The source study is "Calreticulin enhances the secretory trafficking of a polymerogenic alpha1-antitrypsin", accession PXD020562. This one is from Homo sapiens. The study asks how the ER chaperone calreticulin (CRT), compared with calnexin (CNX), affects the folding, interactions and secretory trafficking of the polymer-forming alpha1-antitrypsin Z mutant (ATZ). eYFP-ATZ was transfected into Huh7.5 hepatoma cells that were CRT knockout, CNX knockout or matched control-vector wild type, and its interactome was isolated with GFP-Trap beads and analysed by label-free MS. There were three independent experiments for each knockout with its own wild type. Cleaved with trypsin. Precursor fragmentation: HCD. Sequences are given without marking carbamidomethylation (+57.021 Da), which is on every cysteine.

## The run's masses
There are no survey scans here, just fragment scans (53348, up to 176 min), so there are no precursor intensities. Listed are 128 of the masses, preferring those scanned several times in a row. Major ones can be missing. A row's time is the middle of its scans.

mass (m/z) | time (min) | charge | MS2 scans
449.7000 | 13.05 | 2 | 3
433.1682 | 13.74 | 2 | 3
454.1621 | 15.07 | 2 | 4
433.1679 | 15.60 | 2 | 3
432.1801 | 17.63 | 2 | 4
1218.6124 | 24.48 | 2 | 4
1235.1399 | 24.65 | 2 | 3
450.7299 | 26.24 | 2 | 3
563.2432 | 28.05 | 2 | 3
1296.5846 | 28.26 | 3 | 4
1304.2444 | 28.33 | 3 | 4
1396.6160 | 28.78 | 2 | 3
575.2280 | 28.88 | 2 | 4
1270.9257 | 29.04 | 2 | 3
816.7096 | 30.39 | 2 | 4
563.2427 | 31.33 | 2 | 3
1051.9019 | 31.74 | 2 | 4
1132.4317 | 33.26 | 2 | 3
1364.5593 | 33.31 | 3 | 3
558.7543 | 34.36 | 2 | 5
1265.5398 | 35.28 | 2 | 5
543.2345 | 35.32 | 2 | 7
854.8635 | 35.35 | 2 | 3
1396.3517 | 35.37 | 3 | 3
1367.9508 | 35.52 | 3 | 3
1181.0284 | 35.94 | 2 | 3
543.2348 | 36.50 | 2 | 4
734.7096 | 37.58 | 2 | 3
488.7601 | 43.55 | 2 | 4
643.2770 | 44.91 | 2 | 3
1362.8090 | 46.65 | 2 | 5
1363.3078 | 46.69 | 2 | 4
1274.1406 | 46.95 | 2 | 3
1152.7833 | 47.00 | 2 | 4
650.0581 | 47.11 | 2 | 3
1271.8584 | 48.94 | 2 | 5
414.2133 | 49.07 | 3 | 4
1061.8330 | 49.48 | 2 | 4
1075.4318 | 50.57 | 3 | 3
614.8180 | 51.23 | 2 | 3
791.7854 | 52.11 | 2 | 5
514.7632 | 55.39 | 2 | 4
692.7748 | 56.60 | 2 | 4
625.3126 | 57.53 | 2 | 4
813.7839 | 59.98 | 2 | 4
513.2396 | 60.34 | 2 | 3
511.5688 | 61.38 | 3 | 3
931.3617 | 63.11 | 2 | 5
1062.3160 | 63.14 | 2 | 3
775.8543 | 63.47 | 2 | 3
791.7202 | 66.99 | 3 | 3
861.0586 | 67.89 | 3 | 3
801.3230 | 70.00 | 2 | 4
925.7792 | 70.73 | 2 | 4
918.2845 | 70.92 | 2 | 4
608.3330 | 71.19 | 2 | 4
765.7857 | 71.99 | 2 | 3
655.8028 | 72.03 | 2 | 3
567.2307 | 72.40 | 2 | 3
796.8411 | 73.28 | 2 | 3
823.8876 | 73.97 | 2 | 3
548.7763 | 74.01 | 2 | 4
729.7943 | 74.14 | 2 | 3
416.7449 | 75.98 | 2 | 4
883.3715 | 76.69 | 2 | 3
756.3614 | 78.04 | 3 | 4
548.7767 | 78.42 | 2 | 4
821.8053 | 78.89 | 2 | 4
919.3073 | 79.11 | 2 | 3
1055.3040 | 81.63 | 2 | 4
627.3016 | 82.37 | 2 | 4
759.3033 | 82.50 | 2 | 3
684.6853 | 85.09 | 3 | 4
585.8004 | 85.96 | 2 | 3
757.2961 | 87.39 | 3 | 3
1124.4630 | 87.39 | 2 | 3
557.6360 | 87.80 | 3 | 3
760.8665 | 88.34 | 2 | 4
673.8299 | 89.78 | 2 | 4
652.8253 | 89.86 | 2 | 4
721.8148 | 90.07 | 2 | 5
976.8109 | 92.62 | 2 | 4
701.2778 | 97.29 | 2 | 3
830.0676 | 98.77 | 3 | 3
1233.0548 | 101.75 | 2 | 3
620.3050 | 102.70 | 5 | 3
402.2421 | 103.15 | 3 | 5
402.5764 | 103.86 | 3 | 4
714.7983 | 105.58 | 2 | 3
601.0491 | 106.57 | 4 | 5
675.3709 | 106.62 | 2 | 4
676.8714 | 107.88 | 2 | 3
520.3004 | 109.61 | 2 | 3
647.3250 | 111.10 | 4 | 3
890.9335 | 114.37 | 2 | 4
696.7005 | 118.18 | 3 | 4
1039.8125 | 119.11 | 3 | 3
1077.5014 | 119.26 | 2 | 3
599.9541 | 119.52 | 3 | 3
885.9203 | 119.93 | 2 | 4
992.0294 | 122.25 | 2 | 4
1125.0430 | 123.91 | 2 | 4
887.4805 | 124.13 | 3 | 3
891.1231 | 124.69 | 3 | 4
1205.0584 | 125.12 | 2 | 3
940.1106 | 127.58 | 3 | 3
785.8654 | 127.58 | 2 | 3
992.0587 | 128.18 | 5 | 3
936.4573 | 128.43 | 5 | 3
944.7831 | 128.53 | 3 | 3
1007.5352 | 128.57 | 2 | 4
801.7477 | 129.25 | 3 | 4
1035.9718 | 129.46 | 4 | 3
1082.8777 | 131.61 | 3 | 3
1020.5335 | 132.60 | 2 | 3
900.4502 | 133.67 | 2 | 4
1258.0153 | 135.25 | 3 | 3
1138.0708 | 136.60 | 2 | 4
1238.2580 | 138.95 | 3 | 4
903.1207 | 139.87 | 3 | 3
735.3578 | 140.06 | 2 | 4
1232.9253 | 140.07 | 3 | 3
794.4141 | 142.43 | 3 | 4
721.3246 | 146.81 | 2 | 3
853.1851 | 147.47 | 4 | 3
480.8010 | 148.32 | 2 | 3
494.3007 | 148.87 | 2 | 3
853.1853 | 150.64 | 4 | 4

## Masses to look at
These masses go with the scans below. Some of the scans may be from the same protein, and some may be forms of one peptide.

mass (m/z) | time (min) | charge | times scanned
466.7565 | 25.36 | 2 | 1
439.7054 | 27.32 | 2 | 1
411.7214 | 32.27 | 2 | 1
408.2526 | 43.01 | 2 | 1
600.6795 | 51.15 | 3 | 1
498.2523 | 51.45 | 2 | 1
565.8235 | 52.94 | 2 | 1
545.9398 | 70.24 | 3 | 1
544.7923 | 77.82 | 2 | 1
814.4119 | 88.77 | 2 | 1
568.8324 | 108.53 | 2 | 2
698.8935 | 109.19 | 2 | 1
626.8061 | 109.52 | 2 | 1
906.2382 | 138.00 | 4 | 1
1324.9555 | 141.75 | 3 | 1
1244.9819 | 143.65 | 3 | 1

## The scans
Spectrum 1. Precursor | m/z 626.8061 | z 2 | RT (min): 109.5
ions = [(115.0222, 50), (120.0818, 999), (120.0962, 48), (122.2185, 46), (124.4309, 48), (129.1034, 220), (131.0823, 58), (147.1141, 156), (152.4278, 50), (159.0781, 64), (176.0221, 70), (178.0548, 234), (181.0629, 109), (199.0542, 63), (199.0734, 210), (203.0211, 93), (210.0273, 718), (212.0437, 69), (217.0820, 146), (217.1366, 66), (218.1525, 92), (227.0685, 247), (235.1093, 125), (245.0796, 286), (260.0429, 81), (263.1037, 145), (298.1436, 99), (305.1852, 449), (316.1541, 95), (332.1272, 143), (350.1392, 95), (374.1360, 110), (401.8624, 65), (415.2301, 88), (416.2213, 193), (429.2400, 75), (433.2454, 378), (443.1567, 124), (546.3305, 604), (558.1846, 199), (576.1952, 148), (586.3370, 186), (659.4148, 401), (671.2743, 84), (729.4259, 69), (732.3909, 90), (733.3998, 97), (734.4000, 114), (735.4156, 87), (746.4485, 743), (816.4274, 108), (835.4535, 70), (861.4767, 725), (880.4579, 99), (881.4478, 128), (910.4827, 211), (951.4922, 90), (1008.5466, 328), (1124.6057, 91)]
Fragment assignments:
147.1141 y(1)
218.1525 y(2)
305.1852 y(3)
433.2454 y(4)
546.3305 y(5)
659.4148 y(6)
746.4485 y(7)
861.4767 y(8)
1008.5466 y(9)
245.0796 b(2)
129.1034 y(1)-H2O
415.2301 y(4)-H2O
416.2213 y(4)-NH3
729.4259 y(7)-NH3
227.0685 b(2)-H2O
374.1360 b(3)-H2O
576.1952 b(5)-H2O
217.0820 a(2)
131.0823 internal SA-CO
159.0781 internal SA
235.1093 internal DF-CO
263.1037 internal DF
298.1436 internal DSL-H2O
316.1541 internal DSL
332.1272 internal FDS-H2O
350.1392 internal FDS
429.2400 internal DSLL
120.0818 imm F
Assignment: EDFDSLLQSAK
ID confidence: 99%
Could also be: none

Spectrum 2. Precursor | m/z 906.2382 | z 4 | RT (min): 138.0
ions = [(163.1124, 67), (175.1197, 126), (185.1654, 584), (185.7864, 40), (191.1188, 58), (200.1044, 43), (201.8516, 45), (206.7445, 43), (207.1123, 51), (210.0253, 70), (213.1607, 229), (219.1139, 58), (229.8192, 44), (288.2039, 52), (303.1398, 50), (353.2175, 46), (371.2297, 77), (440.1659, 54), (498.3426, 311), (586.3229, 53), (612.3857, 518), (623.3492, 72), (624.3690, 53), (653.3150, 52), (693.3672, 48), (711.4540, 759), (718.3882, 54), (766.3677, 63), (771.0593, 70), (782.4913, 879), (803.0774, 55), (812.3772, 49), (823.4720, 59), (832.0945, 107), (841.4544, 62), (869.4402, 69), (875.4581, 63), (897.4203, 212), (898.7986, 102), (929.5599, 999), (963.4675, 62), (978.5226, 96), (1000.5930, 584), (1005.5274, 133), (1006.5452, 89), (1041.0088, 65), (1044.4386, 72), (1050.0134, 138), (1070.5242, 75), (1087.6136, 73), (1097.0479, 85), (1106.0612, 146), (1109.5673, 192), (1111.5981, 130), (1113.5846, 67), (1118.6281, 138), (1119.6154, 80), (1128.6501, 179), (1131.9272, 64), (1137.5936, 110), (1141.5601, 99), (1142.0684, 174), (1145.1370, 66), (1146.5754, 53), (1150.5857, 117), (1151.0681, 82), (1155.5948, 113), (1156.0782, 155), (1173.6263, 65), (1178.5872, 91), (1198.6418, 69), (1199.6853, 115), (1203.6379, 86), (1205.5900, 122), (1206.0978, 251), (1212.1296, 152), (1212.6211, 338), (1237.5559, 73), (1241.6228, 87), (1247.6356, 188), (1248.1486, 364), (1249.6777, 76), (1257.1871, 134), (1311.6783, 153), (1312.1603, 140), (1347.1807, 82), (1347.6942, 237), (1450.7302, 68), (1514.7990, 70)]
Fragment assignments:
175.1197 y(1)
288.2039 y(2)
498.3426 y(4)
612.3857 y(5)
711.4540 y(6)
782.4913 y(7)
929.5599 y(8)
1000.5930 y(9)
1128.6501 y(10)
1199.6853 y(11)
1087.6136 y(21)++
1257.1871 y(24)++
213.1607 b(2)
371.2297 b(4)
978.5226 b(9)
1109.5673 b(10)
1155.5948 b(22)++
1212.1296 b(23)++
1247.6356 b(24)++
832.0945 b(24)+++
1311.6783 b(25)++
1347.1807 b(26)++
353.2175 b(4)-H2O
1146.5754 b(22)-H2O++
185.1654 a(2)
191.1188 internal AF-CO
200.1044 internal AQ
219.1139 internal AF
1212.6211 b(23)++ isotope
Assignment: VIGTLEEVHMPQNGIN(deam)HPGITALAQAFAVNPLLR
ID confidence: 55%
Could also be: VIGTLEEVHMPQN(deam)GINHPGITALAQAFAVNPLLR [35%]

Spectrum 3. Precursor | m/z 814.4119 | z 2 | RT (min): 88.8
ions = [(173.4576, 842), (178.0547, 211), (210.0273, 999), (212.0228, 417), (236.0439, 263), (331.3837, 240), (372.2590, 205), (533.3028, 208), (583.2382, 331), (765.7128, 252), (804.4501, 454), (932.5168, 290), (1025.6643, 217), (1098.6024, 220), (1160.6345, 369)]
Fragment assignments:
533.3028 y(4)
804.4501 y(7)
932.5168 y(8)
1160.6345 y(10)
583.2382 b(5)
Assignment: (pyro)-QEVQDLQASLKEEK
ID confidence: 90%
Could also be: none

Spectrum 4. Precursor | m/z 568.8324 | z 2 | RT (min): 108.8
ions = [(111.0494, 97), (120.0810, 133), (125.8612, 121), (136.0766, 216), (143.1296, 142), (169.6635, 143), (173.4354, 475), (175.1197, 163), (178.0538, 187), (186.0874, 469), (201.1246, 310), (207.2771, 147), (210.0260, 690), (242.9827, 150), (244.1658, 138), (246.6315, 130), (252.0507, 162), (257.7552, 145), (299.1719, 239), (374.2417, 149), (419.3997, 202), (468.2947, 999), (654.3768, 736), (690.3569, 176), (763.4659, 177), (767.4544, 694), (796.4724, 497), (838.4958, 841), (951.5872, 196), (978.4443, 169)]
Fragment assignments:
175.1197 y(1)
468.2947 y(4)
654.3768 y(5)
767.4544 y(6)
838.4958 y(7)
951.5872 y(8)
186.0874 b(2)
299.1719 b(3)
Assignment: ANIALWPPVR
ID confidence: 99%
Could also be: none

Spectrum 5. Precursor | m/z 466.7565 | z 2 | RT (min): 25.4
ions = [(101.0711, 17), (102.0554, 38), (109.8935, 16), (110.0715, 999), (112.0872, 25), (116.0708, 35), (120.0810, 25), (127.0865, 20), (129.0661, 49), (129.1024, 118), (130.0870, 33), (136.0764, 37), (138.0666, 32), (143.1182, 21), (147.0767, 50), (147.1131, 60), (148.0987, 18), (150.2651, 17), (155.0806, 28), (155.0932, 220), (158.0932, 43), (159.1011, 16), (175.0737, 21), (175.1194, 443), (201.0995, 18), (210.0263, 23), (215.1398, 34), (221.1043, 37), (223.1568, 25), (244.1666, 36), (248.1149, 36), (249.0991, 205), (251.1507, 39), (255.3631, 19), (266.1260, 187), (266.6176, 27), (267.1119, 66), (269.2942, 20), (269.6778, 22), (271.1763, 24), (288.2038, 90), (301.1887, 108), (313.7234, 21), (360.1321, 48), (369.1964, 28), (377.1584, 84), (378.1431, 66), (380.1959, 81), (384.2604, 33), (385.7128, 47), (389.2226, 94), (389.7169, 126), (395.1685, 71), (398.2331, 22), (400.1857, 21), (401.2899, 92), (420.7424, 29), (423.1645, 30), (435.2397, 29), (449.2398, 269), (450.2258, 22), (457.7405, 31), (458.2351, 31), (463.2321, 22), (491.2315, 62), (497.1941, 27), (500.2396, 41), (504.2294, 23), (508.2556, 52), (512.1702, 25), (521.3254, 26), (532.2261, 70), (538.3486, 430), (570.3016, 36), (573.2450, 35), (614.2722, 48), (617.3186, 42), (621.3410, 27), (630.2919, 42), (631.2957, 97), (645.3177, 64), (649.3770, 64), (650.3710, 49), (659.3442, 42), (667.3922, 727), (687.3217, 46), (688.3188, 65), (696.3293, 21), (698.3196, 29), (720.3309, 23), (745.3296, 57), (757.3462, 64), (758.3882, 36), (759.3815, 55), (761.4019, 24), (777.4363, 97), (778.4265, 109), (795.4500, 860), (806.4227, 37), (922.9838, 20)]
Fragment assignments:
175.1194 y(1)
288.2038 y(2)
401.2899 y(3)
538.3486 y(4)
269.6778 y(4)++
667.3922 y(5)
795.4500 y(6)
398.2331 y(6)++
266.1260 b(2)
395.1685 b(3)
532.2261 b(4)
266.6176 b(4)++
645.3177 b(5)
158.0932 y(1)-NH3
271.1763 y(2)-NH3
384.2604 y(3)-NH3
521.3254 y(4)-NH3
649.3770 y(5)-H2O
650.3710 y(5)-NH3
777.4363 y(6)-H2O
778.4265 y(6)-NH3
389.2226 y(6)-H2O++
389.7169 y(6)-NH3++
248.1149 b(2)-H2O
249.0991 b(2)-NH3
377.1584 b(3)-H2O
378.1431 b(3)-NH3
504.2294 a(4)
617.3186 a(5)
223.1568 internal HI-CO
251.1507 internal HI
267.1119 internal EH
380.1959 internal EHI
508.2556 internal QEHI
101.0711 imm Q
102.0554 imm E
110.0715 imm H
112.0872 imm R-NH3
Assignment: HQEHILR
ID confidence: 99%
Could also be: none

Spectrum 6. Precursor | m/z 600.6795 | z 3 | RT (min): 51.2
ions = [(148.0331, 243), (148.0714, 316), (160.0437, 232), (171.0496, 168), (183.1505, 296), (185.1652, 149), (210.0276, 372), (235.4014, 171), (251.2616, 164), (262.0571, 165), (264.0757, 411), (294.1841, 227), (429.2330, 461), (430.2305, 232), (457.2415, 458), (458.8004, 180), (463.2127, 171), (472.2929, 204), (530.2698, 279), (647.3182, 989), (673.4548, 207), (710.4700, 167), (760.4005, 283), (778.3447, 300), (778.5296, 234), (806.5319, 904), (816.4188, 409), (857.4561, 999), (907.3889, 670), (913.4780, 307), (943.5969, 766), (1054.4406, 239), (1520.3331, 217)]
Fragment assignments:
647.3182 y(6)
760.4005 y(7)
857.4561 y(8)
429.2330 y(8)++
806.5319 b(7)
943.5969 b(8)
472.2929 b(8)++
185.1652 a(2)
Assignment: LVQRPVIHPLSSPSNR
ID confidence: 90%
Could also be: none

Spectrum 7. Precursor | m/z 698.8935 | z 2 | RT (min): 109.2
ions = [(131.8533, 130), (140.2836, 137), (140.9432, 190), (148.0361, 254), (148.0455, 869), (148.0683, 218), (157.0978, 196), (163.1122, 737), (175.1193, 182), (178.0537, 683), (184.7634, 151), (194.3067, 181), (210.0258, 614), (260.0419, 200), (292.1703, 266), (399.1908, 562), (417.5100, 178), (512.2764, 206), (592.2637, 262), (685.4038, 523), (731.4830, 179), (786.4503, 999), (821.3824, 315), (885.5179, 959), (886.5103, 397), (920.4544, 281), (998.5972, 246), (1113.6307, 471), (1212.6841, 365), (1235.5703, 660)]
Fragment assignments:
175.1193 y(1)
685.4038 y(7)
786.4503 y(8)
885.5179 y(9)
998.5972 y(10)
1113.6307 y(11)
1212.6841 y(12)
399.1908 b(4)
512.2764 b(5)
157.0978 a(2)
Assignment: SPVDIVTGGISPVR
ID confidence: 99%
Could also be: none

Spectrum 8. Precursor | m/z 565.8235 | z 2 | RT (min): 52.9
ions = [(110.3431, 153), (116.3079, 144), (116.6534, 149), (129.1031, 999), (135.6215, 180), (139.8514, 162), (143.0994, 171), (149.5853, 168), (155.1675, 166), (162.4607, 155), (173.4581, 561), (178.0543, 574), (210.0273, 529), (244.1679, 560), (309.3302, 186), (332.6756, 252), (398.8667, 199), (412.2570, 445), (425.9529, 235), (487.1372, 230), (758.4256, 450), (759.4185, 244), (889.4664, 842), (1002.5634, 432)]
Fragment assignments:
244.1679 y(2)
412.2570 y(4)
758.4256 y(7)
889.4664 y(8)
129.1031 y(1)-H2O
Assignment: KLMAFQPAPK
ID confidence: 99%
Could also be: none

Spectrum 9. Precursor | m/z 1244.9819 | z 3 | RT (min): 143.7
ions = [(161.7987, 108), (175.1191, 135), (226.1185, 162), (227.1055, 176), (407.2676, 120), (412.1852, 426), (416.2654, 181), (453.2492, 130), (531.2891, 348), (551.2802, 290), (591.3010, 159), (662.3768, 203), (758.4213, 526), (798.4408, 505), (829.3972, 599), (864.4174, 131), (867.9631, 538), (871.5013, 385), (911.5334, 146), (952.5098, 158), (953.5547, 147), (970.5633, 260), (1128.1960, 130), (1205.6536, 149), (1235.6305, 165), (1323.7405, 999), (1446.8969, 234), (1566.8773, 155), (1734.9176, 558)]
Fragment assignments:
175.1191 y(1)
416.2654 y(3)
531.2891 y(4)
758.4213 y(6)
871.5013 y(7)
970.5633 y(8)
1323.7405 y(11)
662.3768 y(11)++
1734.9176 y(16)
867.9631 y(16)++
829.3972 b(7)
953.5547 y(8)-NH3
226.1185 internal PQ
407.2676 internal PPLV
412.1852 internal ADPQ
453.2492 internal PQQV
551.2802 internal PEPNL
Assignment: FMPEPNLPPLVLYDATSLPAGADPQQVINIDQIR
ID confidence: 90%
Could also be: none

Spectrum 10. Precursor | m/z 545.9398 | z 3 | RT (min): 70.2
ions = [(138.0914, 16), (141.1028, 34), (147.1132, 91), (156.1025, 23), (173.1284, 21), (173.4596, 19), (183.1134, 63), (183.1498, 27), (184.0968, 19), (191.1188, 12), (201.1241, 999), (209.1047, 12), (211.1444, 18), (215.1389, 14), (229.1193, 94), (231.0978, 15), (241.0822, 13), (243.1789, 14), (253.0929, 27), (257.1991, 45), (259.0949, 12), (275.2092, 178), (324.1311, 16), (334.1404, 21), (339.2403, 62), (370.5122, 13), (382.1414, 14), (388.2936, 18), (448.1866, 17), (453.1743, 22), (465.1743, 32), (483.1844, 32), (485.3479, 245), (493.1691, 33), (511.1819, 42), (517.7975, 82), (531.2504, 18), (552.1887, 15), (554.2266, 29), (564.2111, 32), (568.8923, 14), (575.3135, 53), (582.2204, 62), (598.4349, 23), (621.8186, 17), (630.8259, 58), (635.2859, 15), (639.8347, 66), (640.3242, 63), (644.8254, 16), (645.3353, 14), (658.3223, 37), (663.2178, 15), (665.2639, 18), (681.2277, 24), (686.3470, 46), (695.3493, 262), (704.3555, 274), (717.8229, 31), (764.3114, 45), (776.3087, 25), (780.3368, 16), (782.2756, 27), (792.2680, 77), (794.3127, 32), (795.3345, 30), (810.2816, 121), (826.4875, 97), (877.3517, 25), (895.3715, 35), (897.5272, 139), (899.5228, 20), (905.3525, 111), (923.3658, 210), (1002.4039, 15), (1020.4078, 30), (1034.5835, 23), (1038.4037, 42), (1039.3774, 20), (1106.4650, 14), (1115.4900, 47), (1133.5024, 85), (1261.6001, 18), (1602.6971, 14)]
Fragment assignments: -
Assignment: no reliable match

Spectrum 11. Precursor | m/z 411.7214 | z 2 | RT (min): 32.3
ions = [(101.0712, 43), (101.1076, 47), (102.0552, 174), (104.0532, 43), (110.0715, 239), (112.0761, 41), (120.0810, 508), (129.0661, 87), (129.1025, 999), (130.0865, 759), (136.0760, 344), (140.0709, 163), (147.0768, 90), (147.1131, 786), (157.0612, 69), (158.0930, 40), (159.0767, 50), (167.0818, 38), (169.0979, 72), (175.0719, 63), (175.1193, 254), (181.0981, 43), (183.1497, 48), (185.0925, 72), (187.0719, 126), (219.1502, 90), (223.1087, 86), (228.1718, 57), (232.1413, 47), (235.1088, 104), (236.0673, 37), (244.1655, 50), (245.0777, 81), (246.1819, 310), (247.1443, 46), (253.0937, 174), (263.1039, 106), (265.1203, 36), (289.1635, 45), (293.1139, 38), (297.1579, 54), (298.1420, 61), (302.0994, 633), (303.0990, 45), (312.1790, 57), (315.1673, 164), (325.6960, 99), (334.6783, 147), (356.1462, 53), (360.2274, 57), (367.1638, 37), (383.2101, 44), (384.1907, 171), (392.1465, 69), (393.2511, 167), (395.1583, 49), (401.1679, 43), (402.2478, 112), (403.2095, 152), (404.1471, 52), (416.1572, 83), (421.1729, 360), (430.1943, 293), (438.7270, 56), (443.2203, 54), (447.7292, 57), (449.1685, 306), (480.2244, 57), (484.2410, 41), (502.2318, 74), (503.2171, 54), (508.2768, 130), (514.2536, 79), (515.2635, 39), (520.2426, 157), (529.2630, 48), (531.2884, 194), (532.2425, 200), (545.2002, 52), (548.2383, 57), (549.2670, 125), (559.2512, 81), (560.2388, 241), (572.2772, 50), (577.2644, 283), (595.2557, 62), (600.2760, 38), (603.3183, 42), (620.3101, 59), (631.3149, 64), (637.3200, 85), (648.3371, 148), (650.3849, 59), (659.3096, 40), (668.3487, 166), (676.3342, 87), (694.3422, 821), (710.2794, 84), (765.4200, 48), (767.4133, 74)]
Fragment assignments:
147.1131 y(1)
246.1819 y(2)
393.2511 y(3)
508.2768 y(4)
637.3200 y(5)
694.3422 y(6)
315.1673 b(3)
430.1943 b(4)
577.2644 b(5)
676.3342 b(6)
129.1025 y(1)-H2O
130.0865 y(1)-NH3
228.1718 y(2)-H2O
169.0979 b(2)-NH3
297.1579 b(3)-H2O
298.1420 b(3)-NH3
559.2512 b(5)-H2O
560.2388 b(5)-NH3
659.3096 b(6)-NH3
101.1076 a(1)
549.2670 a(5)
648.3371 a(6)
403.2095 prec-NH3++
302.0994 internal GED
392.1465 internal EDF
449.1685 internal GEDF
102.0552 imm E
120.0810 imm F
Assignment: KGEDFVK
ID confidence: 99%
Could also be: none

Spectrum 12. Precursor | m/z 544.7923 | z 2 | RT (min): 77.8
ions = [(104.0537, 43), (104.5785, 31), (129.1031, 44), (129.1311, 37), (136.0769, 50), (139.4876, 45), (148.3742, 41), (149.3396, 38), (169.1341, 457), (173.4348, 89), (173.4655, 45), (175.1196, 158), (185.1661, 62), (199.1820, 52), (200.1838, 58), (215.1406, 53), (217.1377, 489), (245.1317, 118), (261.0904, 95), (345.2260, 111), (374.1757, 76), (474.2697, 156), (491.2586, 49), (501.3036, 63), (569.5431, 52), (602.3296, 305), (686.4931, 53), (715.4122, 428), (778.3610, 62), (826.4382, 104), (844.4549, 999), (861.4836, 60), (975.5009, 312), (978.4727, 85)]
Fragment assignments:
175.1196 y(1)
345.2260 y(3)
474.2697 y(4)
602.3296 y(5)
715.4122 y(6)
844.4549 y(7)
975.5009 y(8)
245.1317 b(2)
374.1757 b(3)
826.4382 y(7)-H2O
217.1377 a(2)
261.0904 internal ME
104.0537 imm M
Assignment: LMELQEAVR
ID confidence: 99%
Could also be: none

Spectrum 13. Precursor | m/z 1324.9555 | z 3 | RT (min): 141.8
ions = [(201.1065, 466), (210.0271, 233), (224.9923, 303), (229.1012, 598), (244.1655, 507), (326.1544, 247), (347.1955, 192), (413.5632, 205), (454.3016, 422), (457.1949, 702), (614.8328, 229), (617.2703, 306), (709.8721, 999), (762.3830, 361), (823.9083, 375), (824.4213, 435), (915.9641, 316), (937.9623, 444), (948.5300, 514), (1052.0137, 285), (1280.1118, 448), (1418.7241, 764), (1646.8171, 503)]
Fragment assignments:
244.1655 y(2)
454.3016 y(4)
948.5300 y(8)
1418.7241 y(13)
709.8721 y(13)++
1646.8171 y(15)
823.9083 y(15)++
937.9623 y(17)++
1052.0137 y(19)++
1280.1118 y(23)++
617.2703 b(8)-H2O
201.1065 internal PM-CO
229.1012 internal PM
326.1544 internal PMP
457.1949 internal PMPM
Assignment: GGSGGFTAPVGGPDGTVPMPMPMPMPMPSANTPFSYPLPK
ID confidence: 60%
Could also be: none

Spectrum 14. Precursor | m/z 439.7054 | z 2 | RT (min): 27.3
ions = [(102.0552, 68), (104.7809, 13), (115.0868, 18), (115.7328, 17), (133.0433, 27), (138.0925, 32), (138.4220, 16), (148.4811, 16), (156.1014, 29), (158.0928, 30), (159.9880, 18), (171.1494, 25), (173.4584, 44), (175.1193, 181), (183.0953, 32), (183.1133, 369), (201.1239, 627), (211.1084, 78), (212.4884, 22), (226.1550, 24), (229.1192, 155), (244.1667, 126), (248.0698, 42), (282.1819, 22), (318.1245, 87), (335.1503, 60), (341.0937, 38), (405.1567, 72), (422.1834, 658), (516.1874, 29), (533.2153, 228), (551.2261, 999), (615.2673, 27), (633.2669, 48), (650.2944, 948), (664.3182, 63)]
Fragment assignments:
175.1193 y(1)
335.1503 y(2)
422.1834 y(3)
551.2261 y(4)
650.2944 y(5)
229.1192 b(2)
158.0928 y(1)-NH3
318.1245 y(2)-NH3
405.1567 y(3)-NH3
533.2153 y(4)-H2O
633.2669 y(5)-NH3
211.1084 b(2)-H2O
102.0552 a(1)
201.1239 a(2)
248.0698 internal SC
133.0433 imm C(cam)
Assignment: EVVESCR
ID confidence: 99%
Could also be: none

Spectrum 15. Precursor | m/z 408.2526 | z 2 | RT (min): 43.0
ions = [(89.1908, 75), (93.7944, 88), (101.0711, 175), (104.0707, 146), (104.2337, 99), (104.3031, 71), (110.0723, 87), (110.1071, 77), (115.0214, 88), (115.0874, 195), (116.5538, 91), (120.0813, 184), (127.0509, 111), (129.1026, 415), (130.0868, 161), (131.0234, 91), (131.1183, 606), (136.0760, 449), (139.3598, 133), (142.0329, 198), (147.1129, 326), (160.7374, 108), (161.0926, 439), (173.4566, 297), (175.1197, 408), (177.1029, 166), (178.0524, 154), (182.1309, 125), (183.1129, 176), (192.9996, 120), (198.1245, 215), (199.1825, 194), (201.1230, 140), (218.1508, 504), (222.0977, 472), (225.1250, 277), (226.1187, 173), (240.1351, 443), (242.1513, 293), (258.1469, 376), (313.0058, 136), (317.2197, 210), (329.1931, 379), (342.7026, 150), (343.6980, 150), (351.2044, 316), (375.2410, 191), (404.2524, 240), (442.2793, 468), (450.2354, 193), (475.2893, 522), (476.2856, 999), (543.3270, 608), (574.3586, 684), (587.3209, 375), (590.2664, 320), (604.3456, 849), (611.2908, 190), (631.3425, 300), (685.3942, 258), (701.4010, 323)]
Fragment assignments:
147.1129 y(1)
218.1508 y(2)
317.2197 y(3)
404.2524 y(4)
475.2893 y(5)
574.3586 y(6)
242.1513 b(2)
129.1026 y(1)-H2O
130.0868 y(1)-NH3
201.1230 y(2)-NH3
685.3942 y(7)-NH3
225.1250 b(2)-NH3
240.1351 internal VAS-H2O
258.1469 internal VAS
101.0711 imm Q
Assignment: LQVASVAK
ID confidence: 99%
Could also be: none

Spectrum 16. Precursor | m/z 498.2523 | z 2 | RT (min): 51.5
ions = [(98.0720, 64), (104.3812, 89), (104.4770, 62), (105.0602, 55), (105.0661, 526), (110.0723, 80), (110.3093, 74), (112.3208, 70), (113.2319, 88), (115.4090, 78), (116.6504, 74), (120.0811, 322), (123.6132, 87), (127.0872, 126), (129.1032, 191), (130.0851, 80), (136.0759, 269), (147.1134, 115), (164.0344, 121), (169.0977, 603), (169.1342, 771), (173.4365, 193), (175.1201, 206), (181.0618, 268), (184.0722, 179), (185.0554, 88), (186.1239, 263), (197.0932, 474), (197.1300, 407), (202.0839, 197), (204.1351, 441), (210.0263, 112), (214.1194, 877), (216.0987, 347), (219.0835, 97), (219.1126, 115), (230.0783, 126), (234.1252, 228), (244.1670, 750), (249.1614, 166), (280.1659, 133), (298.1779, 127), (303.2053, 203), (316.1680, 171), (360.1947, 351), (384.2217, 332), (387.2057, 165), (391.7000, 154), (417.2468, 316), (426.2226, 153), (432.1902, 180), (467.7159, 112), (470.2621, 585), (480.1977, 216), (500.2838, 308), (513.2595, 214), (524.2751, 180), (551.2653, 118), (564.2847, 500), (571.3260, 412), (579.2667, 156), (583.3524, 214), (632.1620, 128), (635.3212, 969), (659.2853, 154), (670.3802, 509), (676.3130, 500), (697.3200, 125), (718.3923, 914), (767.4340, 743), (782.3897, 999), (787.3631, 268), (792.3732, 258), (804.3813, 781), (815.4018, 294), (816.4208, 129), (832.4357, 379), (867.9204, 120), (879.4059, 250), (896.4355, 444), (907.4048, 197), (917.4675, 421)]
Fragment assignments:
147.1134 y(1)
204.1351 y(2)
303.2053 y(3)
417.2468 y(4)
564.2847 y(5)
635.3212 y(6)
782.3897 y(7)
391.7000 y(7)++
896.4355 y(8)
214.1194 b(2)
579.2667 b(5)
792.3732 b(7)
129.1032 y(1)-H2O
130.0851 y(1)-NH3
500.2838 y(5)-CH4SO
571.3260 y(6)-CH4SO
718.3923 y(7)-CH4SO
832.4357 y(8)-CH4SO
879.4059 y(8)-NH3
197.0932 b(2)-NH3
186.1239 a(2)
551.2653 a(5)
432.1902 internal AM(ox)NV
120.0811 imm F
Assignment: VNFAM(ox)NVGK
ID confidence: 99%
Could also be: none

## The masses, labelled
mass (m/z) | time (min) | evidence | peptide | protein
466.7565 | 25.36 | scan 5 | HQEHILR | TRIM28
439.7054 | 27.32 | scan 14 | EVVESCR | UGDH
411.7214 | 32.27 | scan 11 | KGEDFVK | MDH2
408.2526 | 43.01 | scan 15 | LQVASVAK | CASTOR2
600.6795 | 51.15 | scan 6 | LVQRPVIHPLSSPSNR | CASTOR2
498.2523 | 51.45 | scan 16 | VNFAM(ox)NVGK | PKM
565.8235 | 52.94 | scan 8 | KLMAFQPAPK | PYCR2
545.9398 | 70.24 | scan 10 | unlabelled | -
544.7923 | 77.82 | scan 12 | LMELQEAVR | SPAG9 (or a close relative)
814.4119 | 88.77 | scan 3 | (pyro)-QEVQDLQASLKEEK | EEA1
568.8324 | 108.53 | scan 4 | ANIALWPPVR | TCAF1
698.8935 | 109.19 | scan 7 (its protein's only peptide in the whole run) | SPVDIVTGGISPVR | LRBA (rests on one peptide)
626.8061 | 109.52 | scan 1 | EDFDSLLQSAK | SLC3A2
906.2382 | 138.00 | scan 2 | VIGTLEEVHMPQNGIN(deam)HPGITALAQAFAVNPLLR (site uncertain) | RANGAP1
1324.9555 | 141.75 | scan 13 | GGSGGFTAPVGGPDGTVPMPMPMPMPMPSANTPFSYPLPK (uncertain) | a variant or close relative of IST1, if the peptide is right
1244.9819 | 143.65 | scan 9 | FMPEPNLPPLVLYDATSLPAGADPQQVINIDQIR | GATB

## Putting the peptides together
- Scans 6 and 15: 2 peptides of Cytosolic arginine sensor for mTORC1 subunit 2 (CASTOR2, A6NHX0). These scans cover residues 10-17 and 170-185 of its 329 residues.